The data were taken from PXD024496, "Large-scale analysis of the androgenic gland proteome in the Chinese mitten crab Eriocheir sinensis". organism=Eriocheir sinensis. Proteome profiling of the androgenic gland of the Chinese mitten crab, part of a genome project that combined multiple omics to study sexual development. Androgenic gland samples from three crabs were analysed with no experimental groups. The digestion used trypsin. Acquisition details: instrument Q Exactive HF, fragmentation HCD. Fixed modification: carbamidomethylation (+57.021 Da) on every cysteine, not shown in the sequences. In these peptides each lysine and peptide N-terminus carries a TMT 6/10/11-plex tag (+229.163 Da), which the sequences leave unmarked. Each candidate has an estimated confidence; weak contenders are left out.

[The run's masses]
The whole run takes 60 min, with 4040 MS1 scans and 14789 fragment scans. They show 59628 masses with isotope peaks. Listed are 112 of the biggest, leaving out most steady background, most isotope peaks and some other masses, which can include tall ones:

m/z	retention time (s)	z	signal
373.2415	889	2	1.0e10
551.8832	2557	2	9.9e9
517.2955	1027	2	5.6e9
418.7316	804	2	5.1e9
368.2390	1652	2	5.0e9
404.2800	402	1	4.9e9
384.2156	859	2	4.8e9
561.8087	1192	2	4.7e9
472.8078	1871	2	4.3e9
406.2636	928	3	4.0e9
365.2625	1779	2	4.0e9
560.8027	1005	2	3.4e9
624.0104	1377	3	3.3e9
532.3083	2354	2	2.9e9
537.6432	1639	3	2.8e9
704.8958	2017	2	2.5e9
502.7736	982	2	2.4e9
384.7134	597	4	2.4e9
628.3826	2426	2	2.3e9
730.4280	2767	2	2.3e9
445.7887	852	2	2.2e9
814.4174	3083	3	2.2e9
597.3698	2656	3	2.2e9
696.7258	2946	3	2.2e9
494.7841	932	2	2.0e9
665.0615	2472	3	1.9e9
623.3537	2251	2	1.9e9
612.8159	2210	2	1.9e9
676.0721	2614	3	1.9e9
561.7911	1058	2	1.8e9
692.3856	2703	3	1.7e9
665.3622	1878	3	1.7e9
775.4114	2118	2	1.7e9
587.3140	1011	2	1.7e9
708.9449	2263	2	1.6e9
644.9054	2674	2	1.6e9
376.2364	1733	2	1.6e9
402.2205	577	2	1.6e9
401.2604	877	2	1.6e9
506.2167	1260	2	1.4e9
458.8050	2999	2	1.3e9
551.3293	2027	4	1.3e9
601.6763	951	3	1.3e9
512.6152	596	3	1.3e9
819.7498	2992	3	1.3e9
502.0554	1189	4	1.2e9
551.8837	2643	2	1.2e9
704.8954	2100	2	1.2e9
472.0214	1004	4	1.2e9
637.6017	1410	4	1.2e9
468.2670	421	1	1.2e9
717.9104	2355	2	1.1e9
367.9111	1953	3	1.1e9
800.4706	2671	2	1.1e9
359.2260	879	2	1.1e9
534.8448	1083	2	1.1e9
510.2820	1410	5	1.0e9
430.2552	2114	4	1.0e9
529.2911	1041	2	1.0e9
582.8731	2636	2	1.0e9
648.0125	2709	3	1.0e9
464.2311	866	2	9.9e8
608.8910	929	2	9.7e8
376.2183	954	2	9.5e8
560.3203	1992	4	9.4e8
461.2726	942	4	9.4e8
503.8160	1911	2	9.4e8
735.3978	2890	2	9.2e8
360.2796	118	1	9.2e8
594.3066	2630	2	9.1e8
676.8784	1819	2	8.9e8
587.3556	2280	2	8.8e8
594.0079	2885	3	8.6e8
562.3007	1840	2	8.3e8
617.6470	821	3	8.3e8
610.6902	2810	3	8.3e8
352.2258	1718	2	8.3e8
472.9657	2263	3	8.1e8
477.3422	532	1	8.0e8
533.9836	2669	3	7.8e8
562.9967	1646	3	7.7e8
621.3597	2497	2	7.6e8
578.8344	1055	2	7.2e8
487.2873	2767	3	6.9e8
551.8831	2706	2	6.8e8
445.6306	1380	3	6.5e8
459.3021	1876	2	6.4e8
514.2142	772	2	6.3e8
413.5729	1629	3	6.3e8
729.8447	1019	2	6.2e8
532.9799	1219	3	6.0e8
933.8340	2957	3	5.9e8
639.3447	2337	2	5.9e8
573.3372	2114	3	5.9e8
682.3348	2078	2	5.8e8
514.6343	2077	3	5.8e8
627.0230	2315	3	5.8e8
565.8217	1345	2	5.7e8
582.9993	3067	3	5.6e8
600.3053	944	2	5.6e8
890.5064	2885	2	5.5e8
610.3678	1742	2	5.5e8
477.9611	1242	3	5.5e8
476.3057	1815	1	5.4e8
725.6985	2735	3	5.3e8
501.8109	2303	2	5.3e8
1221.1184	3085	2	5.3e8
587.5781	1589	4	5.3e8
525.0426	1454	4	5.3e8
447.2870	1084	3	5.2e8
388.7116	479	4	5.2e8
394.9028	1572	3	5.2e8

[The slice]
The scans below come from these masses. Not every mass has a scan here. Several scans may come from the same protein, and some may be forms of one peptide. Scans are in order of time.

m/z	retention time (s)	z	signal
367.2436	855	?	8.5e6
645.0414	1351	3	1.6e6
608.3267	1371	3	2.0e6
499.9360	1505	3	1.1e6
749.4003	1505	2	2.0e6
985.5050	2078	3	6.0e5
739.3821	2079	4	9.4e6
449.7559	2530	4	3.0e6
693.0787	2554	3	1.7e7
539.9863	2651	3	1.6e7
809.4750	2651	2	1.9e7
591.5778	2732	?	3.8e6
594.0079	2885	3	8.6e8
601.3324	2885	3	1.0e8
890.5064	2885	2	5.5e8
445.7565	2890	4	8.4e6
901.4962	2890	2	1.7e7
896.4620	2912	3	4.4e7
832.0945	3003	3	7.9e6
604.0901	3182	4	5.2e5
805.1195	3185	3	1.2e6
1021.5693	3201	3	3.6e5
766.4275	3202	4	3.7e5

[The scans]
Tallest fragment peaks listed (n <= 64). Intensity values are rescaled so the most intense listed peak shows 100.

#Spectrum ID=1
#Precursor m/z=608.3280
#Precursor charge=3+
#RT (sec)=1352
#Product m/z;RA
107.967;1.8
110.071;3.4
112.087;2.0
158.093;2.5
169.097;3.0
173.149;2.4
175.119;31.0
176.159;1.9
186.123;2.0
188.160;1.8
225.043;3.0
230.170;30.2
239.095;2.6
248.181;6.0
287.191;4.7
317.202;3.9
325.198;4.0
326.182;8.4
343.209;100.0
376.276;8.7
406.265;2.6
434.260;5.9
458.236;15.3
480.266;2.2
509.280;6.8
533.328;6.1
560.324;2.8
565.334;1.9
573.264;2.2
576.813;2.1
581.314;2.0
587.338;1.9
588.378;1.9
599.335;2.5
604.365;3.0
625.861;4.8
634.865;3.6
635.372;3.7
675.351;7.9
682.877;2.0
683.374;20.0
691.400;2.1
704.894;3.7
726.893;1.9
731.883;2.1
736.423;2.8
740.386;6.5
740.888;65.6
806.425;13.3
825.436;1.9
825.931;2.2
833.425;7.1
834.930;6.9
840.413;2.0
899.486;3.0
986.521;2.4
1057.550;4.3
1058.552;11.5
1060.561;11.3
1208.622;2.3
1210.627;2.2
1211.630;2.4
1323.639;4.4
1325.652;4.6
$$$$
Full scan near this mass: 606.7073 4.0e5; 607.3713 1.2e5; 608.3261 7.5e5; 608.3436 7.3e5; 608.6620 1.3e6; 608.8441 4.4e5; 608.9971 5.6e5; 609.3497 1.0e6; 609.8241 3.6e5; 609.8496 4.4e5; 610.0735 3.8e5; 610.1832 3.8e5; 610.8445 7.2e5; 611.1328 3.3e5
Peaks accounted for: y1 +R 175.12; y3 +PA 343.21; y4 +D 458.24; y5 +N(+0.98) 573.26; y7(2+) +SK 509.28; b1 +G 287.19; b2 +F 434.26; b3 +V 533.33; b4 +A 604.37; b5 +S 691.40; b6 +D 806.43; b8(2+) +SK 625.86; b9(2+) +N(+0.98) 683.37; b10(2+) +D 740.89; y1-17 158.09; y3-18 325.20; y3-17 326.18; b10-18(2+) 731.88; a2 406.27; int. PA 169.10; int. DSK 560.32; int. DSKN(+0.98) 675.35; Imm-R-17 112.09; cleaved tag 230.17
Leading candidate: GFVASDSKN(+0.98)DPAR [99%]
Protein: Elongation factor 1-alpha (A0A2D1N515, Eriocheir sinensis)

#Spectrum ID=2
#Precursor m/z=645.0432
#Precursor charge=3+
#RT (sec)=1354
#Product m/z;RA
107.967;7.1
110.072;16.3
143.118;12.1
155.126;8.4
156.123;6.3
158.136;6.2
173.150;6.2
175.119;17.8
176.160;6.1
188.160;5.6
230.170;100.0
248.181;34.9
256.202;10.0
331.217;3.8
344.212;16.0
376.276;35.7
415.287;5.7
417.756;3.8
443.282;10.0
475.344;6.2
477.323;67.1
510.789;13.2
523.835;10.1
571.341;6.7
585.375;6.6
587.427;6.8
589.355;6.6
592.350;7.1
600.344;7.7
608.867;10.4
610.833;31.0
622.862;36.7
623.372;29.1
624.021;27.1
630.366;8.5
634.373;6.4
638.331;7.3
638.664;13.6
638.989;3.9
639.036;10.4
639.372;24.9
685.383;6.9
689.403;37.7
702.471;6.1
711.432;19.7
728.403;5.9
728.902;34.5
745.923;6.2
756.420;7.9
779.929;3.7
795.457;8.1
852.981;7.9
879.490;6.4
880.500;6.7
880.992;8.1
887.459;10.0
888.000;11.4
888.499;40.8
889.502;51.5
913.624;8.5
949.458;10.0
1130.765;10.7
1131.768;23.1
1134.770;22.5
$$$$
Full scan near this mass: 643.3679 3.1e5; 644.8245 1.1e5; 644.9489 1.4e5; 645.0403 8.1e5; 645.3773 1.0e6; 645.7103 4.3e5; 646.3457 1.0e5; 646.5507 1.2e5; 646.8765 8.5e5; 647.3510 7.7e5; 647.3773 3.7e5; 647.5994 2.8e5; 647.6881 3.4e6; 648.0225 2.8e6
Peaks accounted for: y1 +K 376.28; y2 +T 477.32; y3 +N(+0.98) 592.35; y4 +P 689.40; y5(2+) +K 523.84; y6(2+) +M 589.36; y9(2+) +QNA 745.92; y10(2+) +V 795.46; b1 +N 344.21; b2 +V 443.28; b3 +Q 571.34; b4 +N 685.38; b5 +A 756.42; b6 +M 887.46; b7(2+) +K 622.86; b9(2+) +PN(+0.98) 728.90; a2 415.29; precursor-18(3+) 639.04; precursor-17(3+) 639.37; cleaved tag 230.17
Leading candidate: NVQNAMKPN(+0.98)TK [99%]
Protein: cystathionine gamma-lyase (A0AAU7YU67, Eriocheir sinensis)

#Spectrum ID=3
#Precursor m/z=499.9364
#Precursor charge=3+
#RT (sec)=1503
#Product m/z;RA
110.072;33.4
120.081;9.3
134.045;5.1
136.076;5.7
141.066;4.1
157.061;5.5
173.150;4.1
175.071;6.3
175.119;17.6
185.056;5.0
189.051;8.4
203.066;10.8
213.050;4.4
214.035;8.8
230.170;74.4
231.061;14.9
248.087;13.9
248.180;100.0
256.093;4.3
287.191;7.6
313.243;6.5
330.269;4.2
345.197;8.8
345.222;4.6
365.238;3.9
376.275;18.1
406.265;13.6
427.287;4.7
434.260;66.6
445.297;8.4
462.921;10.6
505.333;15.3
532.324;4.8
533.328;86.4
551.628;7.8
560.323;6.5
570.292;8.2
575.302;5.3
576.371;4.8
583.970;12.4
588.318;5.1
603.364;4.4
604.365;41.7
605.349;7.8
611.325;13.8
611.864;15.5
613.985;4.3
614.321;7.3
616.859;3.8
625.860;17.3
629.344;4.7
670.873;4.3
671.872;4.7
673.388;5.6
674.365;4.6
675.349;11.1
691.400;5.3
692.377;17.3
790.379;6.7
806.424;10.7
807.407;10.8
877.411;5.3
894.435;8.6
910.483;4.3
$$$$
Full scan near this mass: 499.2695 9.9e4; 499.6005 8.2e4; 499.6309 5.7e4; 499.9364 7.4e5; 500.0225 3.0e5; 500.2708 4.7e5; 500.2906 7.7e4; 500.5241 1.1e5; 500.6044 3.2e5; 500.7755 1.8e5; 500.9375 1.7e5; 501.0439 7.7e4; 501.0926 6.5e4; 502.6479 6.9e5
Relative to scan 1, the neutral mass is about 325.17 Da lighter. The peaks in common include scan 1's b1, b2, b3, b4, b5, b6 and b8(2+). Shifted by that mass: that scan's y5 to 248.09 (y2 here).
Peaks accounted for: y1 +D 134.05; y2 +N 248.09; y3 +K 605.35; y4 +S 692.38; y5 +D 807.41; y6 +S 894.44; b1 +G 287.19; b2 +F 434.26; b3 +V 533.33; b4 +A 604.37; b5 +S 691.40; b6 +D 806.42; b8(2+) +SK 625.86; y2-17 231.06; y3-17 588.32; y4-18 674.37; y4-17 675.35; y5-17 790.38; y6-17 877.41; b5-18 673.39; b8-18(2+) 616.86; a2 406.27; a3 505.33; a4 576.37; int. SD-28 175.07; int. SD-18 185.06; int. SD 203.07; int. SK-18 427.29; int. SK 445.30; int. DSK 560.32; Imm-F 120.08; cleaved tag 230.17
Leading candidate: GFVASDSKND [99%]
Protein: Elongation factor 1-alpha (A0A2D1N515, Eriocheir sinensis)

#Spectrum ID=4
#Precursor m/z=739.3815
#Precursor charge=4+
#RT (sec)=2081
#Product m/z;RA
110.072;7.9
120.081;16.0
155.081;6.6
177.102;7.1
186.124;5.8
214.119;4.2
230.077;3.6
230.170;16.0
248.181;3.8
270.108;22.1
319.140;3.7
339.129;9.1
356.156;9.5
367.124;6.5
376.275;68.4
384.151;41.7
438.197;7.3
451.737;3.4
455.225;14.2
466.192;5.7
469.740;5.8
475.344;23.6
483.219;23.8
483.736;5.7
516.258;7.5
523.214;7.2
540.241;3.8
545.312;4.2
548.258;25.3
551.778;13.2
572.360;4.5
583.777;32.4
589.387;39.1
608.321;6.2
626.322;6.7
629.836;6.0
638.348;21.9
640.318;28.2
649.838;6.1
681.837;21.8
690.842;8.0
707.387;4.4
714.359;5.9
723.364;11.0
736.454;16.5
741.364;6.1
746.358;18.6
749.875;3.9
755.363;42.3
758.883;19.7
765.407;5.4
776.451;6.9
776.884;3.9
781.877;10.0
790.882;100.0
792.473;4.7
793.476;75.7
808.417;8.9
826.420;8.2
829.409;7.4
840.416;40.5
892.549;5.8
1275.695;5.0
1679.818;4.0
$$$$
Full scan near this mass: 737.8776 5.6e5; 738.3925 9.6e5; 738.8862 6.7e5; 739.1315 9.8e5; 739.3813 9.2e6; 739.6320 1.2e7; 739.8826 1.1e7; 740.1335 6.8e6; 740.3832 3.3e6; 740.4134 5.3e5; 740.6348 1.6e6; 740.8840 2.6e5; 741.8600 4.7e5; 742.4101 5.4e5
Peaks accounted for: y1 +K 376.28; y2 +V 475.34; y3 +N 589.39; y4 +F 736.45; y5 +G 793.48; y6 +V 892.55; y10 1275.70; y10(2+) 638.35; b3 +SVE 545.31; b5 +M(+15.99)H 829.41; b6(2+) +H 483.74; b7(2+) +E 548.26; b8(2+) +A 583.78; b9(2+) +L 640.32; b10(2+) +T 690.84; b11(2+) +E 755.36; b12(2+) +A 790.88; b13 +V 1679.82; b13(2+) 840.42; y3-17 572.36; y5-17 776.45; y10-17(2+) 629.84; b5-64 765.41; b10-18(2+) 681.84; b11-18(2+) 746.36; b12-18(2+) 781.88; int. PG 155.08; int. NV-28 186.12; int. NV 214.12; int. DN 230.08; int. PGD 270.11; int. GFN 319.14; int. PGDN 384.15; int. PGDNV 483.22; int. PGDNVG 540.24; Imm-H 110.07; Imm-F 120.08; cleaved tag 230.17
Leading candidate: SVEM(+15.99)HHEALTEAVPGDNVGFNVK [99%]
Protein: Elongation factor 1-alpha (A0A2D1N515, Eriocheir sinensis)

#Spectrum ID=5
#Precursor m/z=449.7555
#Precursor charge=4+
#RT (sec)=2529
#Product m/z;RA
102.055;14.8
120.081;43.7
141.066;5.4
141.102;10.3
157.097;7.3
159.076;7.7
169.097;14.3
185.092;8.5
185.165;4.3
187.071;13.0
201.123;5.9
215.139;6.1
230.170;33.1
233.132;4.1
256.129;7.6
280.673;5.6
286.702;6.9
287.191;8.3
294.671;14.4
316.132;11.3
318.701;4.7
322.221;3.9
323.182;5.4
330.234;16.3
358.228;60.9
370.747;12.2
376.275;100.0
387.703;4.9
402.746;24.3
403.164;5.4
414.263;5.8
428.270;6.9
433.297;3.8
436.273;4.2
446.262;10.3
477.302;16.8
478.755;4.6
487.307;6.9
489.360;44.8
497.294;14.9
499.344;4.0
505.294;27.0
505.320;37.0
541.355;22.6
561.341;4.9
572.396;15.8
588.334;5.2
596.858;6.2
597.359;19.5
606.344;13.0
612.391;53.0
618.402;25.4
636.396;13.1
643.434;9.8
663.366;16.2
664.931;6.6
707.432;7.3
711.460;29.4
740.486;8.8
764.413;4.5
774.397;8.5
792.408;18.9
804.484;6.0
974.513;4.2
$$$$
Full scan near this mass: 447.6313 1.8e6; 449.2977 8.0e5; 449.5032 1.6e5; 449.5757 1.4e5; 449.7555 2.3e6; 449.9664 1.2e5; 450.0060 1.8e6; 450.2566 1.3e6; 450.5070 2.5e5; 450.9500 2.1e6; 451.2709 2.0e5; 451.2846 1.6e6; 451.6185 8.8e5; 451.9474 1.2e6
Peaks accounted for: y1 +K 376.28; y2 +I 489.36; y3 +M(+15.99) 636.40; y3(2+) 318.70; y4 +A 707.43; y5 +P 804.48; y5(2+) 402.75; y6(2+) +S 446.26; b1 +G 287.19; b2 +A 358.23; b3 +F 505.29; b4 +T 606.34; b5 +G 663.37; b6 +E 792.41; y3-64 572.40; y3-64(2+) 286.70; y4-64 643.43; y5-64 740.49; y5-64(2+) 370.75; y6-64(2+) 414.26; b4-18 588.33; b6-18 774.40; b8-18 974.51; a2 330.23; a3 477.30; a6 764.41; int. TG-18 141.07; int. PA-28 141.10; int. SP-28 157.10; int. TG 159.08; int. PA 169.10; int. SP 185.09; int. GE 187.07; int. IS 201.12; int. SPA 256.13; int. PAM(+15.99) 316.13; int. SPAM(+15.99) 403.16; Imm-E 102.06; Imm-F 120.08; cleaved tag 230.17
Leading candidate: GAFTGEISPAM(+15.99)IK [99%]
Protein: Triosephosphate isomerase (E2IQA7, Eriocheir sinensis)

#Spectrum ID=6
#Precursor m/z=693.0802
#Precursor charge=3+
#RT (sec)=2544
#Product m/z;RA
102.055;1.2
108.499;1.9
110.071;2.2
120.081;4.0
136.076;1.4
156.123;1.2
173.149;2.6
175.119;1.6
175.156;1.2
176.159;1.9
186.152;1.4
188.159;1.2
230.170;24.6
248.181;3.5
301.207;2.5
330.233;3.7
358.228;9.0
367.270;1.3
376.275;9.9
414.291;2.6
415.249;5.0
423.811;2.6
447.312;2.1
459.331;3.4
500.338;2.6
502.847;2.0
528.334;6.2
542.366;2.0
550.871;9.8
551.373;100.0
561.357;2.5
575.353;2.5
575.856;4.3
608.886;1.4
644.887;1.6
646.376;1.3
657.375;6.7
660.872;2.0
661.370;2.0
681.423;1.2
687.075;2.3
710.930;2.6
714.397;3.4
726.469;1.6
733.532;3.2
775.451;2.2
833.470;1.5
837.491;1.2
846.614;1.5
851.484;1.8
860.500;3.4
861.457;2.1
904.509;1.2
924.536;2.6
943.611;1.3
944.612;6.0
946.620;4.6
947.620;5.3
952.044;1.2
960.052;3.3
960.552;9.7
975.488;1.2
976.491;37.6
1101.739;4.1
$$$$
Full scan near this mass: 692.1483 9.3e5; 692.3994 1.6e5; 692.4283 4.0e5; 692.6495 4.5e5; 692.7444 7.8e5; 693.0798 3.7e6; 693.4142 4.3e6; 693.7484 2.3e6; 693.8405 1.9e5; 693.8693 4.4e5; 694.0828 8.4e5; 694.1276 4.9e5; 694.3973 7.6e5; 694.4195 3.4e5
Peaks accounted for: y1 +K 376.28; y2 +K 733.53; y2(2+) 367.27; y3 +L 846.61; y3(2+) 423.81; y4(2+) +A 459.33; y5(2+) +S 502.85; y6 +P 1101.74; y6(2+) 551.37; y7(2+) +D 608.89; y9(2+) +GF 710.93; y10(2+) +E 775.45; y12(2+) +GI 860.50; b1 +Q 358.23; b2 +G 415.25; b3 +I 528.33; b4 +E 657.38; b5 +G 714.40; b6 +F 861.46; b7 +D 976.49; b12(2+) 851.48; y6-18(2+) 542.37; a1 330.23; a3 500.34; a6 833.47; precursor-18(3+) 687.08; int. PSALK 726.47; Imm-E 102.06; Imm-F 120.08; cleaved tag 230.17
Leading candidate: QGIEGFDPSALKK [99%]
Protein: Thymosin-repeated protein 2 (C3U0D7, Eriocheir sinensis)

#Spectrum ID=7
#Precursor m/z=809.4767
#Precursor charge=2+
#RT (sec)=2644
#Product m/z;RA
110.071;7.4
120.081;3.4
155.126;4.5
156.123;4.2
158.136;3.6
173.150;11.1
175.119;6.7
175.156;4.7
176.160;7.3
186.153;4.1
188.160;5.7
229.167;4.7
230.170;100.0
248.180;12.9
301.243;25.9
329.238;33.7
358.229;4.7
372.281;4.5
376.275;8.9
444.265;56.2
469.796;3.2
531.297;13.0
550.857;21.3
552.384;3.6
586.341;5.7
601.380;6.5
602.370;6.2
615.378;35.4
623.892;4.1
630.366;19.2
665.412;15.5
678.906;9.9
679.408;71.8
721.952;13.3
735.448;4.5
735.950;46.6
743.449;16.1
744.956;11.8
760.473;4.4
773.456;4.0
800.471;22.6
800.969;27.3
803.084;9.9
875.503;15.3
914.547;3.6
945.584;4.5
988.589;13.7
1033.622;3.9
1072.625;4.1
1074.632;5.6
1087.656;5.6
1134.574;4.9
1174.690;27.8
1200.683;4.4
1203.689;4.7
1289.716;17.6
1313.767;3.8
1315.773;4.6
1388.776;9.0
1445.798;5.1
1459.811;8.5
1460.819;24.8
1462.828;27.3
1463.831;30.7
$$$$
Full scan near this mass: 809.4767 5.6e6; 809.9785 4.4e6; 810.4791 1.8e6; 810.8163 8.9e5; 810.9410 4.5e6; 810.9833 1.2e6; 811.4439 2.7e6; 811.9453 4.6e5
Peaks accounted for: y5 875.50; y6 +L 988.59; y7 +V 1087.66; y8 +S 1174.69; y9 +D 1289.72; b1 +V 329.24; b2 +D 444.27; b3 +S 531.30; b4 +V 630.37; b5 +L 743.45; b6(2+) +K 550.86; b7(2+) +E 615.38; b8(2+) +Q 679.41; b9(2+) +L 735.95; a1 301.24; a4 602.37; precursor-18(2+) 800.47; precursor-17(2+) 800.97; cleaved tag 230.17
Leading candidate: VDSVLKEQLE [99%]
Protein: Thymosin-repeated protein 2 (C3U0D7, Eriocheir sinensis)

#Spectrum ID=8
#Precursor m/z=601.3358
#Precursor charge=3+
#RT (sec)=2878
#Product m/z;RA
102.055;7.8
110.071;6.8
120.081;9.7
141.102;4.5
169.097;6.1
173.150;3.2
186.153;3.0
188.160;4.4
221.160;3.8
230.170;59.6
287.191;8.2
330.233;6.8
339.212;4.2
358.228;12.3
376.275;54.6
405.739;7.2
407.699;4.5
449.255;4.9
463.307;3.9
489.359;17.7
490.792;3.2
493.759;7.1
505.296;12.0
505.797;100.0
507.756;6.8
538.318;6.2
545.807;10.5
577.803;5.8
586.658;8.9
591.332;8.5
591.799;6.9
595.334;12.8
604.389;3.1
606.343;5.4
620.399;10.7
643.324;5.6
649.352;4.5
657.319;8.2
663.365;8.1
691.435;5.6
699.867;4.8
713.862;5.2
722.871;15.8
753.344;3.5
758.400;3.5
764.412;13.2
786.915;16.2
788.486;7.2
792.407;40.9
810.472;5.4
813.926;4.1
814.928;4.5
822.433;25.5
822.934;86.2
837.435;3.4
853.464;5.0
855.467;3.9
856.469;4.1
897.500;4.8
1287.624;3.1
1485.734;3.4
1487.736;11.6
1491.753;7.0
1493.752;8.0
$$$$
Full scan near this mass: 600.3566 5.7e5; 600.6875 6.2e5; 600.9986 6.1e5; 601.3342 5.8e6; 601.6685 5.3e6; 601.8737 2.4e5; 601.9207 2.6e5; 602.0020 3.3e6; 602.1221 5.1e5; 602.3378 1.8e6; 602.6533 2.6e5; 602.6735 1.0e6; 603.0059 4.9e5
Peaks accounted for: no ion series assigned
Leading candidate: unidentified

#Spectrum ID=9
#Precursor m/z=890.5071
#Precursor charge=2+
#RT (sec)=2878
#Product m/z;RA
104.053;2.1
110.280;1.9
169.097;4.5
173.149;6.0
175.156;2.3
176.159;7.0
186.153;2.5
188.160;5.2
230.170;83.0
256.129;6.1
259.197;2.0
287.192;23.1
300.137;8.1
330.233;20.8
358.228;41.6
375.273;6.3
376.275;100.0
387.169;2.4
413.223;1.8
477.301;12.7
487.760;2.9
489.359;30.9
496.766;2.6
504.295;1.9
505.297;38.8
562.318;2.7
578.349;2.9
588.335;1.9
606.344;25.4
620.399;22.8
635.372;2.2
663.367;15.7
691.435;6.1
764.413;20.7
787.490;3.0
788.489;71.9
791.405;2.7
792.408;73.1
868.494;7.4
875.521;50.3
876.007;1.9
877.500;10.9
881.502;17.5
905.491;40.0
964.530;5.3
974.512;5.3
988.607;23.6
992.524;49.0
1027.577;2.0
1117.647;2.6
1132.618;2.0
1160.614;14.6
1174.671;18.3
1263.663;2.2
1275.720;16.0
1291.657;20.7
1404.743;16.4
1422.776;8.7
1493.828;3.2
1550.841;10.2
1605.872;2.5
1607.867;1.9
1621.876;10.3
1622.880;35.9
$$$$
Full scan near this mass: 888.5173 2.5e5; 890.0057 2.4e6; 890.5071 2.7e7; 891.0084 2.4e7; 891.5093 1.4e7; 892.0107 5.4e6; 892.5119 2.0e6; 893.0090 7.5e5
Relative to scan 5, the neutral mass is about 15.99 Da lighter. Shared peaks include that scan's b1, b2, b3, b4, b5, b6, y1 and y2. Moved by the same mass: that scan's y3 to 620.40, y4 to 691.44, y5 to 788.49.
Peaks accounted for: y1 +K 376.28; y2 +I 489.36; y3 +M 620.40; y4 +A 691.44; y5 +P 788.49; y6 +S 875.52; y7 +I 988.61; y8 +E 1117.65; y9 +G 1174.67; y10 +T 1275.72; y11 +F 1422.78; y12 +A 1493.83; b1 +G 287.19; b2 +A 358.23; b3 +F 505.30; b4 +T 606.34; b5 +G 663.37; b6 +E 792.41; b7 +I 905.49; b8 +S 992.52; b10 +PA 1160.61; b11 +M 1291.66; b12 +I 1404.74; b4-18 588.34; b8-18 974.51; a1 259.20; a2 330.23; a3 477.30; a4 578.35; a5 635.37; a6 764.41; a7 877.50; a8 964.53; a10 1132.62; a11 1263.66; precursor-18(2+) 881.50; int. PA 169.10; int. SPA 256.13; int. PAM 300.14; int. SPAM 387.17; int. PAMI 413.22; Imm-M 104.05; cleaved tag 230.17
Leading candidate: GAFTGEISPAMIK [99%]
Protein: Triosephosphate isomerase (E2IQA7, Eriocheir sinensis)

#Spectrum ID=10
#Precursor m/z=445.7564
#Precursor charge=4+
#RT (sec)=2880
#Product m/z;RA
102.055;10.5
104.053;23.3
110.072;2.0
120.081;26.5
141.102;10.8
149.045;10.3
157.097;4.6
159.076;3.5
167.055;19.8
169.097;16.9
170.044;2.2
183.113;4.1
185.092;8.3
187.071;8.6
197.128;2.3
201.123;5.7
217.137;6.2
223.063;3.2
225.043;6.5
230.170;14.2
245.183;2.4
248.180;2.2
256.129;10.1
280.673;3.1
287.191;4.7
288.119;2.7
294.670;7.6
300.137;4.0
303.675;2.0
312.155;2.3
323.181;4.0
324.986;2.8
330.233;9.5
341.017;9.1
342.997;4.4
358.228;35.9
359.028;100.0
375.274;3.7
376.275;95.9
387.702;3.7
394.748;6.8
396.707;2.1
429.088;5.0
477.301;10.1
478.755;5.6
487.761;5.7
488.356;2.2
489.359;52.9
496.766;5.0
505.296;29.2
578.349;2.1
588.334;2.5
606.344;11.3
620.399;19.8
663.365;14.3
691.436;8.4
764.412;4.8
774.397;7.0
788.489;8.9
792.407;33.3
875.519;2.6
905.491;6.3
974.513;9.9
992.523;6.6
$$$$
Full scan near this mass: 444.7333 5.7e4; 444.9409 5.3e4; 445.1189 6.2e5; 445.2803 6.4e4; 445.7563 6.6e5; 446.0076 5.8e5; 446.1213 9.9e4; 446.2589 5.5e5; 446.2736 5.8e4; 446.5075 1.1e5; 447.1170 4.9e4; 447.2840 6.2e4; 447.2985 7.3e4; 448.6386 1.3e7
Same neutral mass as scan 9, at another charge and at about the same time. The peaks in common include scan 9's b7, b8, y1, y2, y3, y4, y5 and y6.
Peaks accounted for: y1 +K 376.28; y2 +I 489.36; y2(2+) 245.18; y3 +M 620.40; y4 +A 691.44; y5 +P 788.49; y5(2+) 394.75; y6 +S 875.52; b1 +G 287.19; b2 +A 358.23; b3 +F 505.30; b4 +T 606.34; b5 +G 663.37; b6 +E 792.41; b7 +I 905.49; b8 +S 992.52; b4-18 588.33; b6-18 774.40; b8-18 974.51; a2 330.23; a3 477.30; a4 578.35; a6 764.41; int. PA-28 141.10; int. SP-28 157.10; int. TG 159.08; int. PA 169.10; int. IS-18 183.11; int. SP 185.09; int. GE 187.07; int. IS 201.12; int. SPA 256.13; int. TGE 288.12; int. PAM 300.14; Imm-E 102.06; Imm-M 104.05; Imm-F 120.08; cleaved tag 230.17
Leading candidate: GAFTGEISPAMIK [99%]
Protein: Triosephosphate isomerase (E2IQA7, Eriocheir sinensis)

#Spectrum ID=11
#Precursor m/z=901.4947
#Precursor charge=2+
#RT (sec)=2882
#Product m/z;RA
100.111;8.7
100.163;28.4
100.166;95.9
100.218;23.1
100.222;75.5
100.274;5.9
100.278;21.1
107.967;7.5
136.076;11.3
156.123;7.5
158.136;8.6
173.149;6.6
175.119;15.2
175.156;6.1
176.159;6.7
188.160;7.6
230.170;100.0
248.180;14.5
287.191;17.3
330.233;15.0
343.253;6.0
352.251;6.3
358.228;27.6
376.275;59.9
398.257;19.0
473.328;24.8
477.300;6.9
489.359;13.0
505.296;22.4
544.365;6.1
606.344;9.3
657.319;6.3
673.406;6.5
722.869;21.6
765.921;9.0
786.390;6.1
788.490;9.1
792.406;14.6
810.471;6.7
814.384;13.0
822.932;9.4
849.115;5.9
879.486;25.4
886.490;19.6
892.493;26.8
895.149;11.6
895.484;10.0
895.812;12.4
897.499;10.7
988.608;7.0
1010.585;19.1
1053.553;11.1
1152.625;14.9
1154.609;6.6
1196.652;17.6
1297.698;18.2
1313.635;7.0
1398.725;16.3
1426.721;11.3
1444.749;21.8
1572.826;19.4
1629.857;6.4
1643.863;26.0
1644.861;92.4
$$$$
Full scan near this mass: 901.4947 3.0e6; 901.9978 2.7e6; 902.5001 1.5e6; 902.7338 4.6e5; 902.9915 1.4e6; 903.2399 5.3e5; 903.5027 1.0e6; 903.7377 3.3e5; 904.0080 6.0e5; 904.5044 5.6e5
Compared with scan 9, the neutral mass is about 21.98 Da heavier. Shared peaks include scan 9's b1, b2, b3, b4, y1, y2, y5 and y7. Moved by the same mass: scan 9's b6 to 814.38, b11 to 1313.64, b12 to 1426.72, y9 to 1196.65, y10 to 1297.70.
Peaks accounted for: y1 +K 376.28; y2 +I 489.36; y5 +PAM 788.49; y7 +IS 988.61; y9 +GE(+21.98) 1196.65; y10 +T 1297.70; b1 +G 287.19; b2 +A 358.23; b3 +F 505.30; b4 +T 606.34; b6 +GE(+21.98) 814.38; b11 1313.64; b12 +I 1426.72; a2 330.23; a3 477.30; a6 786.39; a12 1398.73; precursor-18(2+) 892.49; cleaved tag 230.17
Leading candidate: GAFTGEISPAMIK, carrying a sodium ion in place of a proton (+21.982 Da) at an undetermined site [90%]
Protein: Triosephosphate isomerase (E2IQA7, Eriocheir sinensis)

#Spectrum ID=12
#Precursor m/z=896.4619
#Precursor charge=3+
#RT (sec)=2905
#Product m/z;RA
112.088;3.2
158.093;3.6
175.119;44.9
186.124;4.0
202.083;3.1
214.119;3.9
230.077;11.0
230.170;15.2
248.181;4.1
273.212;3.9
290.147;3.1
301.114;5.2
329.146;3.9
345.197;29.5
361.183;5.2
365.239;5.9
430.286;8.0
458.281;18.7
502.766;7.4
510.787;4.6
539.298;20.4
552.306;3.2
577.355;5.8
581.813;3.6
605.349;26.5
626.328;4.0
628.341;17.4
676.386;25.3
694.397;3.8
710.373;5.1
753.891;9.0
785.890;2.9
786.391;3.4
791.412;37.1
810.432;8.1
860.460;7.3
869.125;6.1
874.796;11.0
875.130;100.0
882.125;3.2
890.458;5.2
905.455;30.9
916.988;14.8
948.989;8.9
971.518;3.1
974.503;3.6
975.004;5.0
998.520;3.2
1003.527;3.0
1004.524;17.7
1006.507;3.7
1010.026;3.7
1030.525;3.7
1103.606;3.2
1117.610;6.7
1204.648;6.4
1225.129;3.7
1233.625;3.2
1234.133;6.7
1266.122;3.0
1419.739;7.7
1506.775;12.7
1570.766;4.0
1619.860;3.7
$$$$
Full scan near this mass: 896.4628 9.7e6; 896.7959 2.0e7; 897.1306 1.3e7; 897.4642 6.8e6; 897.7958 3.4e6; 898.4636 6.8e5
Peaks accounted for: y1 +R 175.12; y8 905.46; y1-17 158.09; Imm-R-17 112.09; cleaved tag 230.17
Leading candidate: TYPEEMIQTGISSIDVMNSIAR selected as M+3 [45%]
Protein: Vacuolar proton pump subunit B (VATB, A0A5B9Y2E3, Eriocheir sinensis), if the peptide is right

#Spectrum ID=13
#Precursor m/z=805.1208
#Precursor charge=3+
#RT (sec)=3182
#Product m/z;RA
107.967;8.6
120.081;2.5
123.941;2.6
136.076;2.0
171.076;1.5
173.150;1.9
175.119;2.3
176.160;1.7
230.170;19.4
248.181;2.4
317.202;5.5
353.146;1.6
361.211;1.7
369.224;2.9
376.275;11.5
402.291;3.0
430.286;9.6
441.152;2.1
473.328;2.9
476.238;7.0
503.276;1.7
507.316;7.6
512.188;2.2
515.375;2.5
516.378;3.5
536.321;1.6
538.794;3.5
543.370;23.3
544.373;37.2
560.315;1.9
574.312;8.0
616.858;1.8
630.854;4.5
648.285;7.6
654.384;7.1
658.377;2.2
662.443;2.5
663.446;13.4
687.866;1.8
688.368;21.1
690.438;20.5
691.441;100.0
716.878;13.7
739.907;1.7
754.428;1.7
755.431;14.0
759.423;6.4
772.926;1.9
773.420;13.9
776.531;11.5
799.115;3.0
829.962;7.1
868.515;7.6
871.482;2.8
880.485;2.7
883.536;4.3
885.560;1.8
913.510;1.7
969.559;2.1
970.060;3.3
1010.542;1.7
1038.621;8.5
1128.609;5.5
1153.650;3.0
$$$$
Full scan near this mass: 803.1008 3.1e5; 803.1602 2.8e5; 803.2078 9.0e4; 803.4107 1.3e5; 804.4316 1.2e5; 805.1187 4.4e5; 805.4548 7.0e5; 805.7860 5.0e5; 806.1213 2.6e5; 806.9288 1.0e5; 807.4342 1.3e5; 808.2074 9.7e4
Peaks accounted for: y1 +K 376.28; y2 +M 507.32; y3 +F 654.38; y4 +T 755.43; y5 +I 868.52; y7 +GI 1038.62; y8 +D 1153.65; y12(2+) 883.54; y14(2+) +GD 969.56; b1 +M 361.21; b2 +N(+0.98) 476.24; b4 +GD 648.29; b5(2+) +K 503.28; b6(2+) +A 538.79; b7(2+) +A 574.31; b8(2+) +I 630.85; b9(2+) +D 688.37; b10(2+) +G 716.88; b11(2+) +I 773.42; b12(2+) +I 829.96; b13(2+) +T 880.49; b13-18(2+) 871.48; b15-18(2+) 1010.54; precursor-18(3+) 799.12; Imm-F 120.08; cleaved tag 230.17; y14(2+)+i 970.06
Leading candidate: MN(+0.98)GDKAAIDGIITFMK [99%]
Protein: Triosephosphate isomerase (E2IQA7, Eriocheir sinensis)

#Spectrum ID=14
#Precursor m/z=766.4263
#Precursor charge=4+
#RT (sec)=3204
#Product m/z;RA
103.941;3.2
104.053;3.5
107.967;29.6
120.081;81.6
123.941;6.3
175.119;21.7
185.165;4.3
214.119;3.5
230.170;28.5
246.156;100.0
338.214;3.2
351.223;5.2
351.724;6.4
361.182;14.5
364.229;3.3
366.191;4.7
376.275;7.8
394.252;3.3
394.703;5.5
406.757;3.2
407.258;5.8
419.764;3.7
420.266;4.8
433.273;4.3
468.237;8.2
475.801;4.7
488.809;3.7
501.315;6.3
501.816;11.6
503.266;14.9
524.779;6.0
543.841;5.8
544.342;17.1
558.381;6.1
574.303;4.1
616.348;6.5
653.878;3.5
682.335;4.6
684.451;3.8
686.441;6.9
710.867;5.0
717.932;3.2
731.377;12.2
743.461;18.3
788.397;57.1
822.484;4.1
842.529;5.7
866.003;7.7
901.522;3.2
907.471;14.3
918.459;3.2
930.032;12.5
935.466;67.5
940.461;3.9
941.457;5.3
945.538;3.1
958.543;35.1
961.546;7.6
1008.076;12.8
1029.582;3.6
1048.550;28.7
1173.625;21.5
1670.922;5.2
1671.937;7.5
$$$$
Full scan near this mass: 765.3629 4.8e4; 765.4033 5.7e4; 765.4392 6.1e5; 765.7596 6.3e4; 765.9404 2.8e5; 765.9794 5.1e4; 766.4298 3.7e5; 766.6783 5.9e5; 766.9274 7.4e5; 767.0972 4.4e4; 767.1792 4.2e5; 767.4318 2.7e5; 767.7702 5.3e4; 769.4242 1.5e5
Peaks accounted for: y1 +R 175.12; y2 +A 246.16; y3 +N(+0.98) 361.18; y8 961.55; y10 +PD 1173.63; y12(2+) +LK 822.48; y13(2+) +S 866.00; y14(2+) +A 901.52; y15(2+) +G 930.03; y16(2+) +G 958.54; y17(2+) +V 1008.08; b3 +TGD 503.27; b4 +I 616.35; b5 +D 731.38; b6 +G 788.40; b7 +F 935.47; b8 +L 1048.55; b15(2+) 945.54; a7 907.47; int. VGG 214.12; int. SLK 558.38; Imm-F 120.08; cleaved tag 230.17
Leading candidate: TGDIDGFLVGGASLKPDFVQIIN(+0.98)AR [99%]
Protein: Triosephosphate isomerase (E2IQA7, Eriocheir sinensis)

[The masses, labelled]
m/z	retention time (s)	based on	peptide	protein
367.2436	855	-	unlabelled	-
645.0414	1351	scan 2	NVQNAMKPN(+0.98)TK	cystathionine gamma-lyase (A0AAU7YU67)
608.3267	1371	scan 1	GFVASDSKN(+0.98)DPAR	Elongation factor 1-alpha (A0A2D1N515)
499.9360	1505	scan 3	GFVASDSKND	Elongation factor 1-alpha (A0A2D1N515)
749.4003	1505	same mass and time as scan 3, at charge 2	GFVASDSKND	Elongation factor 1-alpha (A0A2D1N515)
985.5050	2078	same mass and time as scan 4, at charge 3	SVEM(+15.99)HHEALTEAVPGDNVGFNVK	Elongation factor 1-alpha (A0A2D1N515)
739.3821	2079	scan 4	SVEM(+15.99)HHEALTEAVPGDNVGFNVK	Elongation factor 1-alpha (A0A2D1N515)
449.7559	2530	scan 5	GAFTGEISPAM(+15.99)IK	Triosephosphate isomerase (E2IQA7)
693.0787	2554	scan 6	QGIEGFDPSALKK	Thymosin-repeated protein 2 (C3U0D7)
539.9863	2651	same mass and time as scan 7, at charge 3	VDSVLKEQLE	Thymosin-repeated protein 2 (C3U0D7)
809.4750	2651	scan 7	VDSVLKEQLE	Thymosin-repeated protein 2 (C3U0D7)
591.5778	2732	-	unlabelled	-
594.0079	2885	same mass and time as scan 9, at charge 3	GAFTGEISPAMIK	Triosephosphate isomerase (E2IQA7)
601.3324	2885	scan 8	unlabelled	-
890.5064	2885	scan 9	GAFTGEISPAMIK	Triosephosphate isomerase (E2IQA7)
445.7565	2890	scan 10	GAFTGEISPAMIK	Triosephosphate isomerase (E2IQA7)
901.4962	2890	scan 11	GAFTGEISPAMIK and a sodium ion in place of a proton (+21.982 Da), position not fixed by the fragments	Triosephosphate isomerase (E2IQA7)
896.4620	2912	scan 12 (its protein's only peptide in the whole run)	TYPEEMIQTGISSIDVMNSIAR selected as M+3 (only a guess)	VATB, if the peptide is right (rests on one peptide)
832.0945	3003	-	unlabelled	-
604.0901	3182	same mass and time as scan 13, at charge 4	MN(+0.98)GDKAAIDGIITFMK	Triosephosphate isomerase (E2IQA7)
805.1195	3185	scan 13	MN(+0.98)GDKAAIDGIITFMK	Triosephosphate isomerase (E2IQA7)
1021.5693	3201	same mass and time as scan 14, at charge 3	TGDIDGFLVGGASLKPDFVQIIN(+0.98)AR	Triosephosphate isomerase (E2IQA7)
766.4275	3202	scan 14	TGDIDGFLVGGASLKPDFVQIIN(+0.98)AR	Triosephosphate isomerase (E2IQA7)

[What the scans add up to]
- Scans 1, 3 and 4: 3 peptides of Elongation factor 1-alpha (A0A2D1N515, Eriocheir sinensis). These scans cover residues 291-313 and 323-335 of its 461 residues.
- Scans 5, 9, 10, 11, 13 and 14: 3 peptides of Triosephosphate isomerase (E2IQA7, Eriocheir sinensis). These scans cover residues 15-30, 72-84 and 223-247 of its 248 residues.
- Scans 6 and 7: 2 peptides of Thymosin-repeated protein 2 (C3U0D7, Eriocheir sinensis). These scans cover residues 13-22 and 57-69 of its 90 residues.